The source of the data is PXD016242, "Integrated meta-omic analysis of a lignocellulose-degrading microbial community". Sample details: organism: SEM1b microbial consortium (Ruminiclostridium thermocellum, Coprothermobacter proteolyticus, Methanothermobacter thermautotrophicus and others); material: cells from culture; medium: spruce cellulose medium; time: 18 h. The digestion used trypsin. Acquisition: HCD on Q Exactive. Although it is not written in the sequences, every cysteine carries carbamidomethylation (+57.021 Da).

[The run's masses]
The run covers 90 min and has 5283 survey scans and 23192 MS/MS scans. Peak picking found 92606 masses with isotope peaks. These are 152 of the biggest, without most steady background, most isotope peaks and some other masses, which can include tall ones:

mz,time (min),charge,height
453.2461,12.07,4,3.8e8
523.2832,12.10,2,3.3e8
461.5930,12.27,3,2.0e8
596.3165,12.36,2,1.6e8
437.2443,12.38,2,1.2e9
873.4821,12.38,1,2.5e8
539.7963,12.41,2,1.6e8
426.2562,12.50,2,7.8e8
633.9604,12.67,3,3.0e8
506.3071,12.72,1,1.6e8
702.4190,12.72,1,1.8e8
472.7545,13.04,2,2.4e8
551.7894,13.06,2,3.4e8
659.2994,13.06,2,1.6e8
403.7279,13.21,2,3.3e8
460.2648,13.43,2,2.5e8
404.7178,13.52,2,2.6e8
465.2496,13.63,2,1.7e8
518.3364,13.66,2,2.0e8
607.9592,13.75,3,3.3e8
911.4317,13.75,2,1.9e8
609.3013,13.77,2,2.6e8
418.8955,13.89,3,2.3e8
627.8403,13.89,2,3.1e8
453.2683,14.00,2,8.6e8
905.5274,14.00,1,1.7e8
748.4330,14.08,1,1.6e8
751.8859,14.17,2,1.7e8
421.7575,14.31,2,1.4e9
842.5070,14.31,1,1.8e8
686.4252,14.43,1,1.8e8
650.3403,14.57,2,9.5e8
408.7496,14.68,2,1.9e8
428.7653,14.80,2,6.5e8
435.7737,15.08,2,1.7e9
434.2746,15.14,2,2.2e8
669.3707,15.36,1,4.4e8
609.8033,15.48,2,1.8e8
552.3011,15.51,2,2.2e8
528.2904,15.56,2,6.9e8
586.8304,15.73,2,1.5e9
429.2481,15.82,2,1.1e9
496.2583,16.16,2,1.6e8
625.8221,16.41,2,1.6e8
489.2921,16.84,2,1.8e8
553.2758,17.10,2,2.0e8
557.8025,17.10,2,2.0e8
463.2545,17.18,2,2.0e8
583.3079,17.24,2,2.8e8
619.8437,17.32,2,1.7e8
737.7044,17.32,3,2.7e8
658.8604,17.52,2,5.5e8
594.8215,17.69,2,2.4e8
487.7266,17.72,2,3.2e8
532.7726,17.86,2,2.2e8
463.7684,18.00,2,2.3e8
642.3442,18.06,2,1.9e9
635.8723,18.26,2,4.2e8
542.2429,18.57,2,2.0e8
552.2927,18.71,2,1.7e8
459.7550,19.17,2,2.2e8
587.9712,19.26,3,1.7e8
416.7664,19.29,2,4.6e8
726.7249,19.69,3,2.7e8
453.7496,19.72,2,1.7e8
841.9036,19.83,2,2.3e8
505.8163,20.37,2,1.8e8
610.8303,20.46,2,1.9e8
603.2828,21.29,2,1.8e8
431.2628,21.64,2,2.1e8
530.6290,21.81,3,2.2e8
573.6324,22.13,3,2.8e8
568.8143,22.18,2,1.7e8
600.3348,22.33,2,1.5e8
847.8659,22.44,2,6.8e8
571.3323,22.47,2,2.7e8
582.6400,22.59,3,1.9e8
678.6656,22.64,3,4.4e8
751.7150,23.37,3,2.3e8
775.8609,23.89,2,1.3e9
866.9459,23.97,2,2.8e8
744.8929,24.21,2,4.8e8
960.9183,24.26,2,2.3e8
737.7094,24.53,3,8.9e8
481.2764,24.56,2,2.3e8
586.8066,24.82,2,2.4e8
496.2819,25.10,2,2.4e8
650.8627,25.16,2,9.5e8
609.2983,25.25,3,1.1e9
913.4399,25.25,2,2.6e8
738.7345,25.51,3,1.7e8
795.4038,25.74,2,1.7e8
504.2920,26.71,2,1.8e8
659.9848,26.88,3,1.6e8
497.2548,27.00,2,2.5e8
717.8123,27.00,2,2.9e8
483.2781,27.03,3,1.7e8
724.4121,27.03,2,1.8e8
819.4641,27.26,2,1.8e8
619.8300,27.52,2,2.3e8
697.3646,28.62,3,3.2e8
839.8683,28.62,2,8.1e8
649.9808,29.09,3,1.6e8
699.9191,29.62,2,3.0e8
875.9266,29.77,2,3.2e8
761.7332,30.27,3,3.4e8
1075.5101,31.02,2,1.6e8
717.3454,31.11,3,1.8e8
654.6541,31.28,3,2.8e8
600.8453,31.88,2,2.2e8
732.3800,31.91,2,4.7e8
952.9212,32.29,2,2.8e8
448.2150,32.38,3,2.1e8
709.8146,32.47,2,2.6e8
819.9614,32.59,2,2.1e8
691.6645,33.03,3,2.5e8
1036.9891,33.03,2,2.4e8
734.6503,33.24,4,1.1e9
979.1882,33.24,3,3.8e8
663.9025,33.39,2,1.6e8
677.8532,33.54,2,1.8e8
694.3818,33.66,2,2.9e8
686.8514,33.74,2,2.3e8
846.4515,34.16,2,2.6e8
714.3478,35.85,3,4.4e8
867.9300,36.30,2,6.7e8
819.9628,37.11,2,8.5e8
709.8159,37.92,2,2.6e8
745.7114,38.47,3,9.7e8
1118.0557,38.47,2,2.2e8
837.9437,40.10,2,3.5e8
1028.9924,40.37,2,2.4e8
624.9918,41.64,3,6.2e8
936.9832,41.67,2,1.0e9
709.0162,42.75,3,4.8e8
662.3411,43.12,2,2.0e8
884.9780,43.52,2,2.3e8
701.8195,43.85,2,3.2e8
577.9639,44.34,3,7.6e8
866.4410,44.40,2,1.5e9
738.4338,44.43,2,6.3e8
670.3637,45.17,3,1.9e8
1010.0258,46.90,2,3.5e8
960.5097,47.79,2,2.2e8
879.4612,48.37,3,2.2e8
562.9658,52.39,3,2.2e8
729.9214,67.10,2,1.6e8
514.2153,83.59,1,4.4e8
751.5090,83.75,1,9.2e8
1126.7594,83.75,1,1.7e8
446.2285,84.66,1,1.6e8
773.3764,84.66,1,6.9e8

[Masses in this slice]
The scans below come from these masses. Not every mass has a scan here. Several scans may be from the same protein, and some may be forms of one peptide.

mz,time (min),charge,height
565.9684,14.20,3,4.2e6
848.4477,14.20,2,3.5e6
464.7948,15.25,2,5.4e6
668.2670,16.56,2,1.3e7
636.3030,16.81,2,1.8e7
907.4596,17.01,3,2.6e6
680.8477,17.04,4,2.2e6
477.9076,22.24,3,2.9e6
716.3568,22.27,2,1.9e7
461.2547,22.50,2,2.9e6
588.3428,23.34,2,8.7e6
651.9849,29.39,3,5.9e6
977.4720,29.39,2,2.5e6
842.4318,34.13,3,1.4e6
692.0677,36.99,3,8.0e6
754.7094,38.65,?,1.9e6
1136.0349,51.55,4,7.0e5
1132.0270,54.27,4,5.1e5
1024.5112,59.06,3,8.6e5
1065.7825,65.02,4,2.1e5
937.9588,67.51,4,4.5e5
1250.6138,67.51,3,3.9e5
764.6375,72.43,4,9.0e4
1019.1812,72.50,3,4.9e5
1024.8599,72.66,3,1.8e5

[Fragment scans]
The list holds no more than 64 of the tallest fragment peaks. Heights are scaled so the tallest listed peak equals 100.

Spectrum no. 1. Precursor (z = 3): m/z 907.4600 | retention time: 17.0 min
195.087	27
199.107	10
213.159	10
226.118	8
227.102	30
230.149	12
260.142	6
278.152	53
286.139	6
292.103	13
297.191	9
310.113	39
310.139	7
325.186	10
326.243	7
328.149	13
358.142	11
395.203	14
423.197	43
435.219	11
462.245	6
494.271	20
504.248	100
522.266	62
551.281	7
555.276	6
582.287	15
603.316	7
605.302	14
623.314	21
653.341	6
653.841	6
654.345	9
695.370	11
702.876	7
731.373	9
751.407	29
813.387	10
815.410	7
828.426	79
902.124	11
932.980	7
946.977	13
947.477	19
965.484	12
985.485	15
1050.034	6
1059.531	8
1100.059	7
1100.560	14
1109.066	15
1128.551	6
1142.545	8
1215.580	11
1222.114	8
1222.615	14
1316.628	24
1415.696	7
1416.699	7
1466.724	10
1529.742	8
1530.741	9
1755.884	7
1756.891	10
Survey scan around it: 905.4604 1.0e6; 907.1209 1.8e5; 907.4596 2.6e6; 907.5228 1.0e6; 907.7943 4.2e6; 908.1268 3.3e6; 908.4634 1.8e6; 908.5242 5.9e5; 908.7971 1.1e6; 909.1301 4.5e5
Peptide: HGDLVTKPETLNVTSYHPGAVPEMK [very strong]
Protein: 5,10-methenyltetrahydromethanopterin hydrogenase (hmd, O27211, Methanothermobacter thermautotrophicus)
Fragment assignments: b(2) (195.087); int. PE-CO (199.107); int. LV (213.159); int. PGA (226.118); int. PE (227.102); int. TK (230.149); y(2)-H2O (260.142); y(2) (278.152); int. GDL (286.139); b(3)-H2O (292.103); b(3) (310.113); int. PET-H2O (310.139); int. PGAV (325.186); int. PET (328.149); int. PEM (358.142); a(4) (395.203); b(4) (423.197); a(5) (494.271); y(4) (504.248); b(5) (522.266); int. PGAVPE (551.281); int. PETLN (555.276); y(5) (603.316); b(6)-H2O (605.302); b(6) (623.314); b(12)²⁺ (653.341); b(12)²⁺ M+1 (653.841); int. PETLNV (654.345); b(13)²⁺ (702.876); y(7) (731.373); b(7) (751.407); y(8) (828.426); b(17)²⁺ (946.977); y(9)-H2O (947.477); y(9) (965.484); y(18)²⁺ (985.485); b(20)²⁺ (1059.531); y(20)²⁺ (1100.059); b(21)-NH3²⁺ (1100.560); b(21)²⁺ (1109.066); y(10) (1128.551); y(11) (1215.580); b(23)²⁺ (1222.114); b(23)²⁺ M+1 (1222.615); y(12) (1316.628); y(13) (1415.696); y(13) M+1 (1416.699); y(14) (1529.742); y(14) M+1 (1530.741); b(16) (1755.884); b(16) M+1 (1756.891)

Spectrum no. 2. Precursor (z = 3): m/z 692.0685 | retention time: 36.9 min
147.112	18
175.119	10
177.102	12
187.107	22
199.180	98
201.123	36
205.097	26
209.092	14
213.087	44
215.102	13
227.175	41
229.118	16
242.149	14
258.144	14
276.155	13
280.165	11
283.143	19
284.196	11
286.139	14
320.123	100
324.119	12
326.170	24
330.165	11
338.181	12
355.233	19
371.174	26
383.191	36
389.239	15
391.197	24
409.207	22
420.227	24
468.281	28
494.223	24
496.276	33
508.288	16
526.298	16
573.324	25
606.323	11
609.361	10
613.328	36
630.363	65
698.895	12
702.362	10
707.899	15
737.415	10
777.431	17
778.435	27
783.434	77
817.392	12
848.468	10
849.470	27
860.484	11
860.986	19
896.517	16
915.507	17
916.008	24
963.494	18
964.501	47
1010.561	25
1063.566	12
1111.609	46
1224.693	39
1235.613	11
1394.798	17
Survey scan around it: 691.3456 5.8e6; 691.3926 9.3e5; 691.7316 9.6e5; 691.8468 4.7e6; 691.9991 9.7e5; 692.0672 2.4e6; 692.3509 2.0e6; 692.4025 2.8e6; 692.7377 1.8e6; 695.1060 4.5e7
Peptide: IIQPDIGIITNIGISHIEK [very strong]
Protein: UDP-N-acetylmuramoyl-tripeptide--D-alanyl-D-alanine ligase (murF, L7VLU4, Thermoclostridium stercorarium)
Fragment assignments: y(1) (147.112); a(2) (199.180); b(2) (227.175); y(2)-H2O (258.144); y(2) (276.155); int. IGI (284.196); int. DIG (286.139); int. PDI (326.170); int. ISH (338.181); b(3) (355.233); int. PDIG (383.191); y(3) (389.239); int. PDIGI (496.276); y(4)-H2O (508.288); y(4) (526.298); int. PDIGII (609.361); y(5) (613.328); b(7) (737.415); y(7) (783.434); y(16)²⁺ (860.484); y(16)²⁺ M+1 (860.986); y(8) (896.517); y(17)-H2O²⁺ (915.507); y(17)-NH3²⁺ (916.008); y(9) (1010.561); y(10) (1111.609); y(11) (1224.693); y(13) (1394.798)
Likely also present: FGDVDAFPLCIK (2+), giving b(2) (205.097); b(3) (320.123); y(3) (420.227); y(5) (630.363); y(6) (777.431); y(7) (848.468); y(8) (963.494)

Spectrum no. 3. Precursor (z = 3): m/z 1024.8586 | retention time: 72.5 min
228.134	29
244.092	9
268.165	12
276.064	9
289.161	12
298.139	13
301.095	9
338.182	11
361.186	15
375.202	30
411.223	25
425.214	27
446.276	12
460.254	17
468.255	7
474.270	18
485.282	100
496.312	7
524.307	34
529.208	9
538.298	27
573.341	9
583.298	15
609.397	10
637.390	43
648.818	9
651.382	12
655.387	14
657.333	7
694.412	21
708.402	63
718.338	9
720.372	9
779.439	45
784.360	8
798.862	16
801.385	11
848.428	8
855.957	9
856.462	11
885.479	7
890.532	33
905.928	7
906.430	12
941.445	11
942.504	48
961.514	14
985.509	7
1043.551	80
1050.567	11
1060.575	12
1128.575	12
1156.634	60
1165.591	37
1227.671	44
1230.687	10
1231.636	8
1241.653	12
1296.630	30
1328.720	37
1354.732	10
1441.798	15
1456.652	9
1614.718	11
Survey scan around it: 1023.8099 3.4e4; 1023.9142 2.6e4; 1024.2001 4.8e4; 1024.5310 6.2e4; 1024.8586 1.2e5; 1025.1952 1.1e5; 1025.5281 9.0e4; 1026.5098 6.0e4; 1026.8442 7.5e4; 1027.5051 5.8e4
Peptide: LPAELLGPVCDMCSALTAITYAGILTYR picked at isotope +3 [moderate]; PLAELLGPVCDMCSALTAITYAGILTYR picked at isotope +3 [very weak]
Protein: a variant or close relative of 5,10-methenyltetrahydromethanopterin hydrogenase (hmd, O27211, Methanothermobacter thermautotrophicus), if the peptide is right
Fragment assignments for the leading candidate: int. LGP (268.165); int. PAE (298.139); y(2) (338.182); b(4) (411.223); a(5) (496.312); b(5) (524.307); a(6) (609.397); b(6) (637.390); b(7) (694.412); b(9) (890.532); b(10) (1050.567); b(11) (1165.591); b(12) (1296.630); b(13) (1456.652); b(15) (1614.718)

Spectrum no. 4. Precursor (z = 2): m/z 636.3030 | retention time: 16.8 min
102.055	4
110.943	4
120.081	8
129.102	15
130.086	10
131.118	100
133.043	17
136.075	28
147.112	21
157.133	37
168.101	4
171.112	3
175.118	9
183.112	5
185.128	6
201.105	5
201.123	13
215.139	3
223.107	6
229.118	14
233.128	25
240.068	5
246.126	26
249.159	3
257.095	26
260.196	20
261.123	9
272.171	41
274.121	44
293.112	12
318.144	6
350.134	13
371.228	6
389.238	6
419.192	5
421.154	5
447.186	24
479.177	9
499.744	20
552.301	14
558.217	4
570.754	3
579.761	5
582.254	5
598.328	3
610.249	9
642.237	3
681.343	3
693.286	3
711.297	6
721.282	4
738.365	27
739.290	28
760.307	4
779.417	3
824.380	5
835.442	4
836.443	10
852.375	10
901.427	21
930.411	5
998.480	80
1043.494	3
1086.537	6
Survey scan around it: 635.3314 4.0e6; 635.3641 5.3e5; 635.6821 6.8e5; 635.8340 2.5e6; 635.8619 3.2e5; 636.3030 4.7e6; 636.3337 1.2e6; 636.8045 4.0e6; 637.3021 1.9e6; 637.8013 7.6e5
Peptide: ICPYGEYEIK [very strong]
Protein: 4Fe-4S binding protein (HA285_05495, A0A7J4MXD8, Methanothermobacter thermautotrophicus)
Fragment assignments: immonium E (102.055); y(1)-H2O (129.102); y(1)-NH3 (130.086); immonium C(cam) (133.043); immonium Y (136.075); y(1) (147.112); a(2) (246.126); y(2) (260.196); b(2) (274.121); int. PYG (318.144); int. YGE (350.134); y(3)-H2O (371.228); y(3) (389.238); int. CPY (421.154); int. PYGE (447.186); int. GEYE (479.177); y(8)²⁺ (499.744); y(4) (552.301); y(9)-H2O²⁺ (570.754); y(9)²⁺ (579.761); int. PYGEY (610.249); y(5) (681.343); y(6) (738.365); int. PYGEYE (739.290); y(7) (901.427); y(8) (998.480)

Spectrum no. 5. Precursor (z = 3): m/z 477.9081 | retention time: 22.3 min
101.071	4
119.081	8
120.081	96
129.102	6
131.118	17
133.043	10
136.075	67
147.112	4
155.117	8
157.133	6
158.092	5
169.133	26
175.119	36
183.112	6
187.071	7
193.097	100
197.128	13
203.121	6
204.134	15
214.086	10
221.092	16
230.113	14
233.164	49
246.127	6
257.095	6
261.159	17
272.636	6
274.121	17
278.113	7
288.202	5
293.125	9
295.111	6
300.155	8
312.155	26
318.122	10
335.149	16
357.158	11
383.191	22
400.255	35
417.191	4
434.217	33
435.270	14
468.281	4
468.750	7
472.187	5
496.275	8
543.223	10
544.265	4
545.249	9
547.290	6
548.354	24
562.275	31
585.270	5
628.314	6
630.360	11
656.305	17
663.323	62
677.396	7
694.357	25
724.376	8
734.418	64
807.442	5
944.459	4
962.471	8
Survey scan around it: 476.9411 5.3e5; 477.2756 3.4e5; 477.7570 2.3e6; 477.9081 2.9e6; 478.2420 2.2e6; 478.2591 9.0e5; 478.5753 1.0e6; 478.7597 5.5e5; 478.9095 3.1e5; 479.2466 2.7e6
Peptide: ICPVDAITQVCR [very strong]
Protein: 4Fe-4S binding protein (HA285_05495, A0A7J4MXD8, Methanothermobacter thermautotrophicus)
Fragment assignments: immonium Q (101.071); immonium C(cam) (133.043); y(1)-NH3 (158.092); y(1) (175.119); a(2) (246.127); b(2) (274.121); int. DAI (300.155); int. PVD (312.155); y(2)-NH3 (318.122); y(2) (335.149); int. CPV (357.158); int. PVDA (383.191); y(3)-NH3 (417.191); y(3) (434.217); int. CPVD (472.187); int. PVDAI (496.275); y(4)-H2O (544.265); y(4)-NH3 (545.249); y(4) (562.275); b(5) (585.270); a(6) (628.314); b(6) (656.305); y(5) (663.323); y(8)-H2O (944.459); y(8) (962.471)

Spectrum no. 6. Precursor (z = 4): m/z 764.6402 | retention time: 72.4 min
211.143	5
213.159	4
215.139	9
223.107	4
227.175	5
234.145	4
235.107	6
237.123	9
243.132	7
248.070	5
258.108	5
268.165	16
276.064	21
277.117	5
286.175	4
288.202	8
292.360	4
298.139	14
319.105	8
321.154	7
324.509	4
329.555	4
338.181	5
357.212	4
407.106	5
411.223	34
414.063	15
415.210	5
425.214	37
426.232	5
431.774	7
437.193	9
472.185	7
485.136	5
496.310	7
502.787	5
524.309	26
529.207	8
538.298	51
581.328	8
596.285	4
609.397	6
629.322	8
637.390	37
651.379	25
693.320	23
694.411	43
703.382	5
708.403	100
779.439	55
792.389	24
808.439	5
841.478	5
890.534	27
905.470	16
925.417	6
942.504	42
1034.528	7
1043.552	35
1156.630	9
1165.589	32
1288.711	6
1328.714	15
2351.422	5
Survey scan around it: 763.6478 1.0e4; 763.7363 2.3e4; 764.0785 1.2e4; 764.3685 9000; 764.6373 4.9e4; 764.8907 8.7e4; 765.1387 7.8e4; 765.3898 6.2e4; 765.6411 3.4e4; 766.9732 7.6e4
Peptide: LPAELLGPVCDMCSALTAITYAGILSYR [very strong]
Protein: 5,10-methenyltetrahydromethanopterin hydrogenase (hmd, O27211, Methanothermobacter thermautotrophicus)
Fragment assignments: b(2) (211.143); int. LT (215.139); int. LL (227.175); int. YA (235.107); int. EL (243.132); int. CS (248.070); int. LGP (268.165); int. CD (276.064); int. ALT (286.175); int. PAE (298.139); int. CSA (319.105); y(2)-NH3 (321.154); y(2) (338.181); int. ALTA (357.212); int. CDM (407.106); b(4) (411.223); y(3) (425.214); int. PVCD (472.185); a(5) (496.310); b(5) (524.309); y(4) (538.298); int. PAELLG (581.328); a(6) (609.397); b(6) (637.390); y(5) (651.379); b(7) (694.411); y(6) (708.403); y(7) (779.439); b(9) (890.534); y(8) (942.504); y(9) (1043.552); y(10) (1156.630); b(11) (1165.589); y(12) (1328.714)

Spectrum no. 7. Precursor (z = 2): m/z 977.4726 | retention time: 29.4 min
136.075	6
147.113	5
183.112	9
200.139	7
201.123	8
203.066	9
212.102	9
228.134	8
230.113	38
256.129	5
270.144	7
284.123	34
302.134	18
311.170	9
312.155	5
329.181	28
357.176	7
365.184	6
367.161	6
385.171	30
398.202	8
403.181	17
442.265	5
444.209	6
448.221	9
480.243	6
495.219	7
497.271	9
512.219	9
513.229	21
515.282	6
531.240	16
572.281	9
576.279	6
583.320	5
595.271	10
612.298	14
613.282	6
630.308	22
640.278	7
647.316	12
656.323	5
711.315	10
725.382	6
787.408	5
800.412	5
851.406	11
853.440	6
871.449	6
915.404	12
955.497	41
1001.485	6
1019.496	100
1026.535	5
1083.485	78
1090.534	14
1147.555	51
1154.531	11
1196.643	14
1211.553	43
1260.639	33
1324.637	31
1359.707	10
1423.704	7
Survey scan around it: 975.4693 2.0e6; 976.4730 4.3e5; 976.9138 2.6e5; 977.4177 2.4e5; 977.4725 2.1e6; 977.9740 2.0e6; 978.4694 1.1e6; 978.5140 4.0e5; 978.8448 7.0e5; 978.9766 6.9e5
Peptide: DSVTQVLGAPAGFAQM(ox)M(ox)AK [very strong]
Protein: 5,10-methenyltetrahydromethanopterin hydrogenase (hmd, O27211, Methanothermobacter thermautotrophicus)
Fragment assignments: y(1) (147.113); y(2)-H2O (200.139); y(2)-NH3 (201.123); b(2) (203.066); int. TQ-H2O (212.102); int. QV (228.134); int. TQ (230.113); b(3)-H2O (284.123); b(3) (302.134); int. VTQ-H2O (311.170); int. VTQ (329.181); y(3) (365.184); b(4)-H2O (385.171); b(4) (403.181); int. TQVL (442.265); y(4)-CH4SO (448.221); y(4) (512.219); b(5)-H2O (513.229); b(5) (531.240); int. PAGFAQ (572.281); y(5)-CH4SO (576.279); b(6)-H2O (612.298); b(6)-NH3 (613.282); b(6) (630.308); y(5) (640.278); y(6)-CH4SO (647.316); y(6) (711.315); b(7)-H2O (725.382); b(8) (800.412); y(8)-CH4SO (851.406); b(9)-H2O (853.440); b(9) (871.449); y(8) (915.404); y(10)-CH4SO (1019.496); y(10) (1083.485); y(11)-CH4SO (1090.534); y(12)-CH4SO (1147.555); y(11) (1154.531); y(12) (1211.553); y(13)-CH4SO (1260.639); y(13) (1324.637); y(14)-CH4SO (1359.707); y(14) (1423.704)

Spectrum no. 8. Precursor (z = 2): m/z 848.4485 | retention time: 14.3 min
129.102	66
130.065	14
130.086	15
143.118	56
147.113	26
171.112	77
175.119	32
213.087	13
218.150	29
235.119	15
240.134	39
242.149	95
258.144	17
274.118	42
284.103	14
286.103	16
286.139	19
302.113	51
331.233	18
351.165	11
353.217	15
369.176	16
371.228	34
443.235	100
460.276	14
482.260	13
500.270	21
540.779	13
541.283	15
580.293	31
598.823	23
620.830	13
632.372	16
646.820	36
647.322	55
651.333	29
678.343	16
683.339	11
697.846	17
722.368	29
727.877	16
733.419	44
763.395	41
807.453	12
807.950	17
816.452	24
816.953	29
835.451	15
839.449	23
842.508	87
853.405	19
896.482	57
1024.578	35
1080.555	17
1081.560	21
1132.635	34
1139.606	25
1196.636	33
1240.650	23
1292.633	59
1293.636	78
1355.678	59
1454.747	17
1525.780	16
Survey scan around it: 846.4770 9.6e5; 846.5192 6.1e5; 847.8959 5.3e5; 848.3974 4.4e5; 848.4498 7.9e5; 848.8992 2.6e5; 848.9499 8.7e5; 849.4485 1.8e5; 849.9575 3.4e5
Peptide: AVAVDTDKYTATTALR [very strong]
Protein: Iron-sulfur cluster assembly SufBD family protein MTH_1150 (MTH_1150, O27218, Methanothermobacter thermautotrophicus)
Fragment assignments: a(2) (143.118); b(2) (171.112); y(1) (175.119); b(3) (242.149); int. AVD (286.139); y(11)²⁺ (620.830); y(6) (632.372); y(12)²⁺ (678.343); y(13)²⁺ (727.877); y(7) (733.419); y(14)²⁺ (763.395); parent-H2O²⁺ (839.449); y(8) (896.482); y(9) (1024.578); y(10) (1139.606); y(11) (1240.650); y(12) (1355.678); y(13) (1454.747); y(14) (1525.780)

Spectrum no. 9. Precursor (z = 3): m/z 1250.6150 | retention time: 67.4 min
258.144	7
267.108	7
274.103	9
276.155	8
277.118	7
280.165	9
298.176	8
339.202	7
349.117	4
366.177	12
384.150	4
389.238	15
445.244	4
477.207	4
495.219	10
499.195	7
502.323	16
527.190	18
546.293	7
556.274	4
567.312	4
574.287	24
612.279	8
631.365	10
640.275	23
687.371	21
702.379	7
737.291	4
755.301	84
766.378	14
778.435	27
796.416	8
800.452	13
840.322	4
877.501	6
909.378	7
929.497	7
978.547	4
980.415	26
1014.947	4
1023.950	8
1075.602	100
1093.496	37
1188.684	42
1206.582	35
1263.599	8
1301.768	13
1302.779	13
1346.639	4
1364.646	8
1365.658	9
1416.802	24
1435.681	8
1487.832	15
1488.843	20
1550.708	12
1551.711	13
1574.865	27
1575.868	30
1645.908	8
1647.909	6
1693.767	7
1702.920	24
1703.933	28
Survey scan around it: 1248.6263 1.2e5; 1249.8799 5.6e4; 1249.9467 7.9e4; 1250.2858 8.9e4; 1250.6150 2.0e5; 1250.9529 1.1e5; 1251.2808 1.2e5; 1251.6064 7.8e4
Peptide: MEEHLDPGALLGTADSM(ox)NFGASADILPTVFEILEK picked at isotope +2 [strong]; MEEHLDPGALLGTADSM(ox)N(deam)FGASADILPTVFEILEK picked at isotope +1 [very weak]
Protein: 5,10-methenyltetrahydromethanopterin hydrogenase (hmd, O27211, Methanothermobacter thermautotrophicus)
Fragment assignments for the leading candidate: y(2)-H2O (258.144); int. EH (267.108); int. ADS (274.103); y(2) (276.155); int. FE (277.118); int. PTV-H2O (280.165); int. PTV (298.176); int. PGAL (339.202); int. SM(ox)N (349.117); int. HLD (366.177); y(3) (389.238); int. PTVF (445.244); int. EHLD (495.219); a(4) (499.195); y(4) (502.323); b(4) (527.190); int. PTVFE (574.287); a(5) (612.279); y(5) (631.365); b(5) (640.275); int. PTVFEI (687.371); b(6)-H2O (737.291); b(6) (755.301); y(6) (778.435); y(7) (877.501); b(8) (909.378); y(8) (978.547); b(9) (980.415); y(9) (1075.602); b(10) (1093.496); y(10) (1188.684); b(11) (1206.582); b(12) (1263.599); y(11) (1301.768); y(11) M+1 (1302.779); b(13)-H2O (1346.639); b(13) (1364.646); b(13) M+1 (1365.658); y(12) (1416.802); b(14) (1435.681); y(13) (1487.832); y(13) M+1 (1488.843); b(15) (1550.708); b(15) M+1 (1551.711); y(14) (1574.865); y(14) M+1 (1575.868); y(15) (1645.908); y(16) (1702.920); y(16) M+1 (1703.933)

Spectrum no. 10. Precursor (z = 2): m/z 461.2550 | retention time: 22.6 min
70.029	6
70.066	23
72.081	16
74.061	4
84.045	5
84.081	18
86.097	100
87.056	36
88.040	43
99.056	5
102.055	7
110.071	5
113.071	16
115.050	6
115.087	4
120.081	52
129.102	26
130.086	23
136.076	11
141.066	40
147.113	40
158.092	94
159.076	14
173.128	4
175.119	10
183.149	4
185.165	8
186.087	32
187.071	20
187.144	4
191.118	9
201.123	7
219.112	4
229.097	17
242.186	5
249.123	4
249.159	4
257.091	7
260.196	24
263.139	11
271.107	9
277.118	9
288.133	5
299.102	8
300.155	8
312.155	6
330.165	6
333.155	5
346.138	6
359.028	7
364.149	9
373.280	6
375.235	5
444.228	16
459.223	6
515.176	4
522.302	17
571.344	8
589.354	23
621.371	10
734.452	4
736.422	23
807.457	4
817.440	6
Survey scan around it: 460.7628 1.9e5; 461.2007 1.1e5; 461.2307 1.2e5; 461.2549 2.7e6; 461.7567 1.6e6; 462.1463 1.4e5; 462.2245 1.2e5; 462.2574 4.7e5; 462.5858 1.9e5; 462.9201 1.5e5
Peptide: NAFESLLK [strong]
Protein: 4Fe-4S binding protein (HA285_05495, A0A7J4MXD8, Methanothermobacter thermautotrophicus)
Fragment assignments: immonium E-H2O (84.045); immonium K-NH3 (84.081); immonium L/I (86.097); a(1) (87.056); immonium E (102.055); immonium F (120.081); y(1)-H2O (129.102); y(1)-NH3 (130.086); y(1) (147.113); a(2) (158.092); int. SL-CO (173.128); b(2) (186.087); int. AF-CO (191.118); int. SL (201.123); int. AF (219.112); y(2)-H2O (242.186); int. FE-CO (249.123); y(2) (260.196); int. FE (277.118); int. ESL-H2O (312.155); int. ESL (330.165); b(3) (333.155); int. FES-H2O (346.138); int. FES (364.149); y(3) (373.280); y(5)-H2O (571.344); y(5) (589.354); y(6) (736.422); y(7) (807.457)

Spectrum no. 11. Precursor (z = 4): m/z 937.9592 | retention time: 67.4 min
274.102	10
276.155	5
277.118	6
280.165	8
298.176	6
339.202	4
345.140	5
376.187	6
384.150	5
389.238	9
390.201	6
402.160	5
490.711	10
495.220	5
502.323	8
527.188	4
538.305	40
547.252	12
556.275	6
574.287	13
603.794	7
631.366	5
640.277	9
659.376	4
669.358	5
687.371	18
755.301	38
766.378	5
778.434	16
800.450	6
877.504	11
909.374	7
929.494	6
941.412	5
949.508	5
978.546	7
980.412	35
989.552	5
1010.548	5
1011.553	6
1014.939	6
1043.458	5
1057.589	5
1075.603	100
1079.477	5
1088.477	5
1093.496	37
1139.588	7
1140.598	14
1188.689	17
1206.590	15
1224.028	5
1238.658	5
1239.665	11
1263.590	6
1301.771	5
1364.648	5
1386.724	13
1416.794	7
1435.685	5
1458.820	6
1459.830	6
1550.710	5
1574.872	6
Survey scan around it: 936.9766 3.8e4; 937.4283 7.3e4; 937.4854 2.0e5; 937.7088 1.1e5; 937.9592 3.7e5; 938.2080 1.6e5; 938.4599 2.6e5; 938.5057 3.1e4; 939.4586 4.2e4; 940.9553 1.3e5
Peptide: MEEHLDPGALLGTADSM(ox)NFGASADILPTVFEILEK picked at isotope +1 [strong]
Protein: 5,10-methenyltetrahydromethanopterin hydrogenase (hmd, O27211, Methanothermobacter thermautotrophicus)
Fragment assignments: int. ADS (274.102); y(2) (276.155); int. FE (277.118); int. PTV-H2O (280.165); int. PTV (298.176); int. PGAL (339.202); int. GTAD (345.140); int. VFE (376.187); y(3) (389.238); int. FEI (390.201); b(9)²⁺ (490.711); int. EHLD (495.220); y(4) (502.323); b(4) (527.188); y(9)²⁺ (538.305); b(10)²⁺ (547.252); int. PTVFE (574.287); b(11)²⁺ (603.794); y(5) (631.366); b(5) (640.277); int. PTVFEI (687.371); b(6) (755.301); y(6) (778.434); y(7) (877.504); b(8) (909.374); y(8) (978.546); b(9) (980.412); b(19)-NH3²⁺ (1014.939); y(9)-H2O (1057.589); y(9) (1075.603); b(10) (1093.496); y(10) (1188.689); b(11) (1206.590); b(24)²⁺ (1224.028); b(12) (1263.590); y(11) (1301.771); b(13) (1364.648); y(12) (1416.794); b(14) (1435.685); b(15) (1550.710); y(14) (1574.872)

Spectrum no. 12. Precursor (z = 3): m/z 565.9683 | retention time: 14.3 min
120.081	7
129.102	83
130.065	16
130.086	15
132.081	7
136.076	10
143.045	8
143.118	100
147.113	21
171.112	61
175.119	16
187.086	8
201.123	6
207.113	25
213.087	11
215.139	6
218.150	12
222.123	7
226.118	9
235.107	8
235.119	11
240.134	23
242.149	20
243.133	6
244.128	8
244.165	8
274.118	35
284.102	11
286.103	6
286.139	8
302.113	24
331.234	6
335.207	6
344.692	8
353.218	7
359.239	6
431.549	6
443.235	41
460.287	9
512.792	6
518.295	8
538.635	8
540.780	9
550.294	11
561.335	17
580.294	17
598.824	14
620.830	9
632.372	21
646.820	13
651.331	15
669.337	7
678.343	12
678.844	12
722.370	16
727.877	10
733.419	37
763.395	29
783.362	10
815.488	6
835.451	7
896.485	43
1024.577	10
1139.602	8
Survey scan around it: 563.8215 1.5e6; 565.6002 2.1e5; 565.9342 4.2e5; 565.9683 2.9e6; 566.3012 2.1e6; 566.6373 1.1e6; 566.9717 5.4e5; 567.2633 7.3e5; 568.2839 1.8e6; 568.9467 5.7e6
Same neutral mass as scan 8, in a different charge state and at about the same time. Shared peaks include that scan's y(7), y(8), y(9), y(10), y(11)²⁺, y(12)²⁺, y(13)²⁺ and y(14)²⁺.
Peptide: AVAVDTDKYTATTALR [very strong]
Protein: Iron-sulfur cluster assembly SufBD family protein MTH_1150 (MTH_1150, O27218, Methanothermobacter thermautotrophicus)
Fragment assignments: immonium Y (136.076); a(2) (143.118); b(2) (171.112); y(1) (175.119); b(3) (242.149); int. DK (244.128); int. AVD (286.139); y(3) (359.239); y(4) (460.287); y(9)²⁺ (512.792); y(5) (561.335); y(11)²⁺ (620.830); y(6) (632.372); b(13)²⁺ (669.337); y(12)²⁺ (678.343); y(12)²⁺ M+1 (678.844); y(13)²⁺ (727.877); y(7) (733.419); y(14)²⁺ (763.395); y(8) (896.485); y(9) (1024.577); y(10) (1139.602)

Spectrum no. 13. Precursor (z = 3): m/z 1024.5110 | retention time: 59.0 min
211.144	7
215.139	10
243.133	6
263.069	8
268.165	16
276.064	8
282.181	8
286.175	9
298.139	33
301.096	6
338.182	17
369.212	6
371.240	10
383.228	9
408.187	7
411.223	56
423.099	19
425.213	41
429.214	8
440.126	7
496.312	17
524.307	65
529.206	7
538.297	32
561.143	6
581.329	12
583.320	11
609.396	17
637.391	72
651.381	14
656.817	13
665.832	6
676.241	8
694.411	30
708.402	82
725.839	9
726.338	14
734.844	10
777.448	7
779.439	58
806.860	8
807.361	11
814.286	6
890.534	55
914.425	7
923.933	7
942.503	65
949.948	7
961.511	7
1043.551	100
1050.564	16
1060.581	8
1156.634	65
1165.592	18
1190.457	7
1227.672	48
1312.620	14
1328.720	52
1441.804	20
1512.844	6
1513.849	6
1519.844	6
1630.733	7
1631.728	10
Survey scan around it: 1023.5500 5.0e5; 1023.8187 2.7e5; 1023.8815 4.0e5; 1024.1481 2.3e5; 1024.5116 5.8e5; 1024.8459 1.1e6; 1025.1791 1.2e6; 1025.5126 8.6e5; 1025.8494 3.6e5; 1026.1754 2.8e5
Against scan 6, this peptide measures about 15.98 Da heavier. Recurring here: scan 6's y(4), y(5), y(6), y(7), y(8), y(9), y(10) and y(12).
Peptide: LPAELLGPVCDM(ox)CSALTAITYAGILSYR [very strong]
Protein: 5,10-methenyltetrahydromethanopterin hydrogenase (hmd, O27211, Methanothermobacter thermautotrophicus)
Fragment assignments: b(2) (211.144); int. LT (215.139); int. EL (243.133); int. DM(ox) (263.069); int. LGP (268.165); int. CD (276.064); b(3) (282.181); int. ALT (286.175); int. PAE (298.139); y(2) (338.182); a(4) (383.228); y(3)-NH3 (408.187); b(4) (411.223); int. CDM(ox) (423.099); y(3) (425.213); a(5) (496.312); b(5) (524.307); y(4) (538.297); int. PAELLG (581.329); a(6) (609.396); b(6) (637.391); y(5) (651.381); b(7) (694.411); y(6) (708.402); y(7) (779.439); b(9) (890.534); y(8) (942.503); y(9) (1043.551); b(10) (1050.564); y(10) (1156.634); b(11) (1165.592); y(11) (1227.672); b(12) (1312.620); y(12) (1328.720); y(13) (1441.804); y(14) (1512.844); y(14) M+1 (1513.849); b(15) (1630.733); b(15) M+1 (1631.728)

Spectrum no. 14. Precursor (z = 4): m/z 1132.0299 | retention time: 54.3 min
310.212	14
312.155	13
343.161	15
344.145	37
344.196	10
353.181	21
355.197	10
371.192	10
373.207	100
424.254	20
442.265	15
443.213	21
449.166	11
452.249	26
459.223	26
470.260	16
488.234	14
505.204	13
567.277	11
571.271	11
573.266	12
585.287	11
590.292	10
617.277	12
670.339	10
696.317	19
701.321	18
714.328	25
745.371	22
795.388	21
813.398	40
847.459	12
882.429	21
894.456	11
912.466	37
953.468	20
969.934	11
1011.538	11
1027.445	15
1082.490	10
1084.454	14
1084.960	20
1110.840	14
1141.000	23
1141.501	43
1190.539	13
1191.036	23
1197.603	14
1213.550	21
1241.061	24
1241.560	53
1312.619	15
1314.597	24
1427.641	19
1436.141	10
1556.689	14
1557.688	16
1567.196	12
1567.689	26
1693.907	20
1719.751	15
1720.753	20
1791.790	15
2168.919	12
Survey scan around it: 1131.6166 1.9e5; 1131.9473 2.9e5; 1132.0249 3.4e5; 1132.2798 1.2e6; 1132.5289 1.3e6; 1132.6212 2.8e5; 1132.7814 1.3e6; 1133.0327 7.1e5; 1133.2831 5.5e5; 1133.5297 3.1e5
Peptide: ELAGVDEVVVADPVFDNQFTVIDDFAYEDVMEAHKEDPEK [very strong]
Protein: a variant or close relative of 5,10-methenyltetrahydromethanopterin hydrogenase (hmd, O27211, Methanothermobacter thermautotrophicus)
Fragment assignments: int. DPV (312.155); int. AGVD (343.161); int. VDE (344.145); int. PVF (344.196); b(4)-H2O (353.181); y(3)-H2O (355.197); b(4) (371.192); y(3) (373.207); a(5) (442.265); int. VDEV (443.213); int. DDFA (449.166); b(5)-H2O (452.249); int. DPVF (459.223); b(5) (470.260); y(4) (488.234); int. FDNQ (505.204); b(6)-H2O (567.277); int. PVFDN (573.266); b(6) (585.287); y(5) (617.277); b(7)-H2O (696.317); int. PVFDNQ (701.321); b(7) (714.328); y(6) (745.371); b(8)-H2O (795.388); b(8) (813.398); y(7) (882.429); b(9)-H2O (894.456); b(9) (912.466); y(8) (953.468); b(10) (1011.538); y(18)²⁺ (1084.454); y(18)²⁺ M+1 (1084.960); y(19)²⁺ (1141.000); y(19)²⁺ M+1 (1141.501); y(20)²⁺ (1190.539); y(20)²⁺ M+1 (1191.036); b(12) (1197.603); y(10) (1213.550); y(21)²⁺ (1241.061); y(21)²⁺ M+1 (1241.560); y(11) (1312.619); y(22)²⁺ (1314.597); y(12) (1427.641); y(13) (1556.689); y(26)-H2O²⁺ (1557.688); y(14) (1719.751); y(14) M+1 (1720.753)

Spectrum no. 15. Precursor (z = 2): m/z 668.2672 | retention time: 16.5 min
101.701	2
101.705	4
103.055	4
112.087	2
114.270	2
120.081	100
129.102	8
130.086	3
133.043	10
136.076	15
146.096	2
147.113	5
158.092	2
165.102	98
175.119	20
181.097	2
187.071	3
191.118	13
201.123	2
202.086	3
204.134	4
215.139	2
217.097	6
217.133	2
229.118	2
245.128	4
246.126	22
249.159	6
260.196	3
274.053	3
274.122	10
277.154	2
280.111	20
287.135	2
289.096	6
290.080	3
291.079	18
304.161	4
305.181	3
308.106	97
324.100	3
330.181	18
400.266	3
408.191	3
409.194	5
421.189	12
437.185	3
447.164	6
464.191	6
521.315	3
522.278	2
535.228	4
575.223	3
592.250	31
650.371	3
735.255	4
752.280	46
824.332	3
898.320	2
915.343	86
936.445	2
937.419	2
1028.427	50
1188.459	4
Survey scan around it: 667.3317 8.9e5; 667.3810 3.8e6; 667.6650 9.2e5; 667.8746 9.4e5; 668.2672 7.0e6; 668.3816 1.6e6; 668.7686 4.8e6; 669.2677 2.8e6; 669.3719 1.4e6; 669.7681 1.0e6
Peptide: FCIYCGACER [very strong]
Protein: 4Fe-4S binding protein (HA285_05495, A0A7J4MXD8, Methanothermobacter thermautotrophicus)
Fragment assignments: immonium R-NH3 (112.087); immonium F (120.081); immonium C(cam) (133.043); immonium Y (136.076); y(1)-NH3 (158.092); y(1) (175.119); int. CI-CO (246.126); int. IY-CO (249.159); int. CI (274.122); int. IY (277.154); a(2) (280.111); y(2)-NH3 (287.135); int. CGA (289.096); int. CE (290.080); y(2) (304.161); b(2) (308.106); int. YC (324.100); b(3) (421.189); int. CIY (437.185); y(3)-NH3 (447.164); y(3) (464.191); y(4) (535.228); y(5)-NH3 (575.223); y(5) (592.250); y(6)-NH3 (735.255); y(6) (752.280); y(7)-NH3 (898.320); y(7) (915.343); y(8) (1028.427); y(9) (1188.459)

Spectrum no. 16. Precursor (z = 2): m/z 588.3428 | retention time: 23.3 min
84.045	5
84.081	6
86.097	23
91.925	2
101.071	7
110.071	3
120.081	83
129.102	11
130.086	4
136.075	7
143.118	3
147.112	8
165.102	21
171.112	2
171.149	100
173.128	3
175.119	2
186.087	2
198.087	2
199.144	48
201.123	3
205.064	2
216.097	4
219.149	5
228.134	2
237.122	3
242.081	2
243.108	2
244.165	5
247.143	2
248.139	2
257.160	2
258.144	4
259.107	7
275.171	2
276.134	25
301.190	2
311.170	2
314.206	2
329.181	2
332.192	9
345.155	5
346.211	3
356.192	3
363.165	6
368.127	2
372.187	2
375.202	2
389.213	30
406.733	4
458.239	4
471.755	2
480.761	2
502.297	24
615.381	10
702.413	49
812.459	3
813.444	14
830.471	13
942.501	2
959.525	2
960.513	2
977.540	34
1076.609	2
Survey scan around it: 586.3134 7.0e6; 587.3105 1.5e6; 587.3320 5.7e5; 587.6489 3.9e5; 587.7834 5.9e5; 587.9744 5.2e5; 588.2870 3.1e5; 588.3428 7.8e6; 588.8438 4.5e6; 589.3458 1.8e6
Peptide: VVFQSILGGQK [very strong]
Protein: Iron-sulfur cluster assembly SufBD family protein MTH_1150 (MTH_1150, O27218, Methanothermobacter thermautotrophicus)
Fragment assignments: immonium Q-NH3 (84.045); immonium K-NH3 (84.081); immonium L/I (86.097); immonium Q (101.071); immonium F (120.081); y(1)-H2O (129.102); y(1)-NH3 (130.086); int. LG-CO (143.118); y(1) (147.112); int. LG (171.112); a(2) (171.149); int. SI-CO (173.128); int. GQ (186.087); int. QS-H2O (198.087); b(2) (199.144); int. SI (201.123); int. QS (216.097); int. VF-CO (219.149); int. LGG (228.134); int. GGQ (243.108); int. VF (247.143); int. FQ-CO (248.139); y(2)-H2O (257.160); y(2)-NH3 (258.144); y(2) (275.171); int. FQ (276.134); int. QSI-H2O (311.170); int. SIL (314.206); int. QSI (329.181); y(3) (332.192); int. FQS-H2O (345.155); b(3) (346.211); int. LGGQ (356.192); int. FQS (363.165); y(4)-NH3 (372.187); int. VFQ (375.202); y(4) (389.213); y(8)-H2O²⁺ (406.733); y(9)-NH3²⁺ (480.761); y(5) (502.297); y(6) (615.381); y(7) (702.413); y(8)-H2O (812.459); y(8)-NH3 (813.444); y(8) (830.471); y(9)-H2O (959.525); y(9)-NH3 (960.513); y(9) (977.540); y(10) (1076.609)

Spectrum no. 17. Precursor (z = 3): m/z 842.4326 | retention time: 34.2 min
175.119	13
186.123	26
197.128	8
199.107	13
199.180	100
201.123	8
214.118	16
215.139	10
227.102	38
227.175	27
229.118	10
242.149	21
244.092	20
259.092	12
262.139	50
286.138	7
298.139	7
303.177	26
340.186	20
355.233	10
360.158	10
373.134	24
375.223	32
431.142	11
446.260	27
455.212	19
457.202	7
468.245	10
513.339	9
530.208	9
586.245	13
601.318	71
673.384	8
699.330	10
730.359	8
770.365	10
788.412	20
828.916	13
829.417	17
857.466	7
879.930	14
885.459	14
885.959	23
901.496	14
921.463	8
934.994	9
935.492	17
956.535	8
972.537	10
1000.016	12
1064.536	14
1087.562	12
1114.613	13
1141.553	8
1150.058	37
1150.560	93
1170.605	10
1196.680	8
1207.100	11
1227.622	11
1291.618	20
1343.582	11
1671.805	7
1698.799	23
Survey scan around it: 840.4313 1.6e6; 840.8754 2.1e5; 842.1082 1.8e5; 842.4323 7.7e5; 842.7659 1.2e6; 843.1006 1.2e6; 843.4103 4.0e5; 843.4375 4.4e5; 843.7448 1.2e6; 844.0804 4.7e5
Peptide: none found

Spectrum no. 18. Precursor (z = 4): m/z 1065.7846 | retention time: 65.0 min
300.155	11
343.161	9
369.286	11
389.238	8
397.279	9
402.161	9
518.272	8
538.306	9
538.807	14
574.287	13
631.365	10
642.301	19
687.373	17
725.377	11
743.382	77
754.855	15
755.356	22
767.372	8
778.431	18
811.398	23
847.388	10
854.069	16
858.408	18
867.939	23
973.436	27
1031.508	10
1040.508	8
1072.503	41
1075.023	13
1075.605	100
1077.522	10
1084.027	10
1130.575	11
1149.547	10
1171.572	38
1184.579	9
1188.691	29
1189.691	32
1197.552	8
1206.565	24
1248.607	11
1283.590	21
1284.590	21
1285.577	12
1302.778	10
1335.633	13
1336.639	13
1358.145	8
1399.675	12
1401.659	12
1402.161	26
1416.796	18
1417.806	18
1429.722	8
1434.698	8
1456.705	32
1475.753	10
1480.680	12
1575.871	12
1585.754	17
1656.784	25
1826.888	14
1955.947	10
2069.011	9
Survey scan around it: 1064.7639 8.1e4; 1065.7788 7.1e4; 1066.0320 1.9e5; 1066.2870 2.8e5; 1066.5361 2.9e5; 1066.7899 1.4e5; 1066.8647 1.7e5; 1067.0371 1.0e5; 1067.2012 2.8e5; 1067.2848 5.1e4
Peptide: VGIDKM(ox)EEHLDPGALLGTADSMNFGASADILPTVFEILEK [strong]
Protein: 5,10-methenyltetrahydromethanopterin hydrogenase (hmd, O27211, Methanothermobacter thermautotrophicus)
Fragment assignments: int. ADI (300.155); y(3) (389.238); y(9)²⁺ (538.306); int. PTVFE (574.287); y(5) (631.365); b(11)²⁺ (642.301); int. PTVFEI (687.373); b(7)-CH4SO (725.377); b(14)²⁺ (754.855); b(14)²⁺ M+1 (755.356); y(6) (778.431); b(15)²⁺ (811.398); b(16)²⁺ (867.939); y(9) (1075.605); y(22)²⁺ (1184.579); y(10) (1188.691); y(10) M+1 (1189.691); b(23)-NH3²⁺ (1197.552); b(11) (1283.590); b(11) M+1 (1284.590); y(12) (1416.796); y(12) M+1 (1417.806)

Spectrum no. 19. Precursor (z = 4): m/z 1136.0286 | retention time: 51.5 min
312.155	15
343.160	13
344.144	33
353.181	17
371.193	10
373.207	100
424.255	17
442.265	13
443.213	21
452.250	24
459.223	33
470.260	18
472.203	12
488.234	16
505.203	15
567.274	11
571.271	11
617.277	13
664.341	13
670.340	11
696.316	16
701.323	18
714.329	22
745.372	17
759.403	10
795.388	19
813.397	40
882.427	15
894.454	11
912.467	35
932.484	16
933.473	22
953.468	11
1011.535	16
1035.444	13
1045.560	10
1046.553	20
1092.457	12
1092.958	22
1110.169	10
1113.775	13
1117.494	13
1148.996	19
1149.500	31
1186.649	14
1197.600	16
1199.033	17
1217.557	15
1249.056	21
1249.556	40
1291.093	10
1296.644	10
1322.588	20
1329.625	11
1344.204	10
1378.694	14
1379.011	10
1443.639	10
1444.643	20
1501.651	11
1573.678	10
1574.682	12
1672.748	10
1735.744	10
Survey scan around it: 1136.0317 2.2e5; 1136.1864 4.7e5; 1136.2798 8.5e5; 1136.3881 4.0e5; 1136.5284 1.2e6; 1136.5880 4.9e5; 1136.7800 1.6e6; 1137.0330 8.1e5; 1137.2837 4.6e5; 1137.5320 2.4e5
Relative to scan 14, the neutral mass is about 15.99 Da heavier. Recurring here: scan 14's b(10), b(12), y(3), y(4), y(5), y(6), y(7) and y(8). Moved by the same mass, divided by the ion's charge: that scan's y(12) to 1443.639, y(14) to 1735.744, y(18)²⁺ to 1092.457, y(19)²⁺ to 1148.996, y(21)²⁺ to 1249.056.
Peptide: ELAGVDEVVVADPVFDNQFTVIDDFAYEDVM(ox)EAHKEDPEK [very strong]
Protein: a variant or close relative of 5,10-methenyltetrahydromethanopterin hydrogenase (hmd, O27211, Methanothermobacter thermautotrophicus)
Fragment assignments: int. DPV (312.155); int. AGVD (343.160); int. VDE (344.144); b(4)-H2O (353.181); b(4) (371.193); y(3) (373.207); a(5) (442.265); int. VDEV (443.213); b(5)-H2O (452.250); int. DPVF (459.223); b(5) (470.260); y(4) (488.234); int. FDNQ (505.203); b(6)-H2O (567.274); y(5) (617.277); b(7)-H2O (696.316); int. PVFDNQ (701.323); b(7) (714.329); y(6) (745.372); b(8)-H2O (795.388); b(8) (813.397); y(7) (882.427); b(9)-H2O (894.454); b(9) (912.467); y(8) (953.468); b(10) (1011.535); y(18)²⁺ (1092.457); y(18)²⁺ M+1 (1092.958); y(19)²⁺ (1148.996); y(19)²⁺ M+1 (1149.500); b(12) (1197.600); y(21)²⁺ (1249.056); y(21)²⁺ M+1 (1249.556); y(22)²⁺ (1322.588); y(12) (1443.639); y(26)²⁺ (1574.682); y(28)²⁺ (1672.748); y(14) (1735.744)

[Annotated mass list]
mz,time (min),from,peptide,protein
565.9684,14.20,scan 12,AVAVDTDKYTATTALR,MTH_1150
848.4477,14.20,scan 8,AVAVDTDKYTATTALR,MTH_1150
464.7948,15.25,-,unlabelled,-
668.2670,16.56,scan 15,FCIYCGACER,4Fe-4S binding protein (A0A7J4MXD8)
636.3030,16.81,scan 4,ICPYGEYEIK,4Fe-4S binding protein (A0A7J4MXD8)
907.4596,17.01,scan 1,HGDLVTKPETLNVTSYHPGAVPEMK,hmd
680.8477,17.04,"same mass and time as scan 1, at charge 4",HGDLVTKPETLNVTSYHPGAVPEMK,hmd
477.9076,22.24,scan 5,ICPVDAITQVCR,4Fe-4S binding protein (A0A7J4MXD8)
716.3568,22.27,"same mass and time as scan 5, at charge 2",ICPVDAITQVCR,4Fe-4S binding protein (A0A7J4MXD8)
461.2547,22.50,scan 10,NAFESLLK,4Fe-4S binding protein (A0A7J4MXD8)
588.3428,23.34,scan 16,VVFQSILGGQK,MTH_1150
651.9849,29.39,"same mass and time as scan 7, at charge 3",DSVTQVLGAPAGFAQM(ox)M(ox)AK,hmd
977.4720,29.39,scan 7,DSVTQVLGAPAGFAQM(ox)M(ox)AK,hmd
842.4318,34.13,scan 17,unlabelled,-
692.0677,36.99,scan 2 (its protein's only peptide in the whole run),IIQPDIGIITNIGISHIEK,murF (rests on one peptide)
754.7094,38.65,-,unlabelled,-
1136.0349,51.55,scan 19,ELAGVDEVVVADPVFDNQFTVIDDFAYEDVM(ox)EAHKEDPEK,a variant or close relative of hmd
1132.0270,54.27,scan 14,ELAGVDEVVVADPVFDNQFTVIDDFAYEDVMEAHKEDPEK,a variant or close relative of hmd
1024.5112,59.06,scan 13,LPAELLGPVCDM(ox)CSALTAITYAGILSYR,hmd
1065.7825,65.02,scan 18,VGIDKM(ox)EEHLDPGALLGTADSMNFGASADILPTVFEILEK,hmd
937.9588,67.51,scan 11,MEEHLDPGALLGTADSM(ox)NFGASADILPTVFEILEK picked at isotope +1,hmd
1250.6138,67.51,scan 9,MEEHLDPGALLGTADSM(ox)NFGASADILPTVFEILEK picked at isotope +2,hmd
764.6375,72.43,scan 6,LPAELLGPVCDMCSALTAITYAGILSYR,hmd
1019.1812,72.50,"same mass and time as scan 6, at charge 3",LPAELLGPVCDMCSALTAITYAGILSYR,hmd
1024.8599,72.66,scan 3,LPAELLGPVCDMCSALTAITYAGILTYR picked at isotope +3 (uncertain),"a variant or close relative of hmd, if the peptide is right"

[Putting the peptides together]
- Scans 1, 6, 7, 9, 11, 13, 14, 18 and 19: 6 peptides of 5,10-methenyltetrahydromethanopterin hydrogenase (hmd, O27211, Methanothermobacter thermautotrophicus) or of its close relatives. Scan 3 may belong here too.
- Scans 4, 5, 10 and 15: 4 peptides of 4Fe-4S binding protein (HA285_05495, A0A7J4MXD8, Methanothermobacter thermautotrophicus). These scans cover residues 203-224, 307-316 and 342-349 of its 349 residues.
- Scans 8, 12 and 16: 2 peptides of Iron-sulfur cluster assembly SufBD family protein MTH_1150 (MTH_1150, O27218, Methanothermobacter thermautotrophicus). These scans cover residues 108-123 and 260-270 of its 410 residues.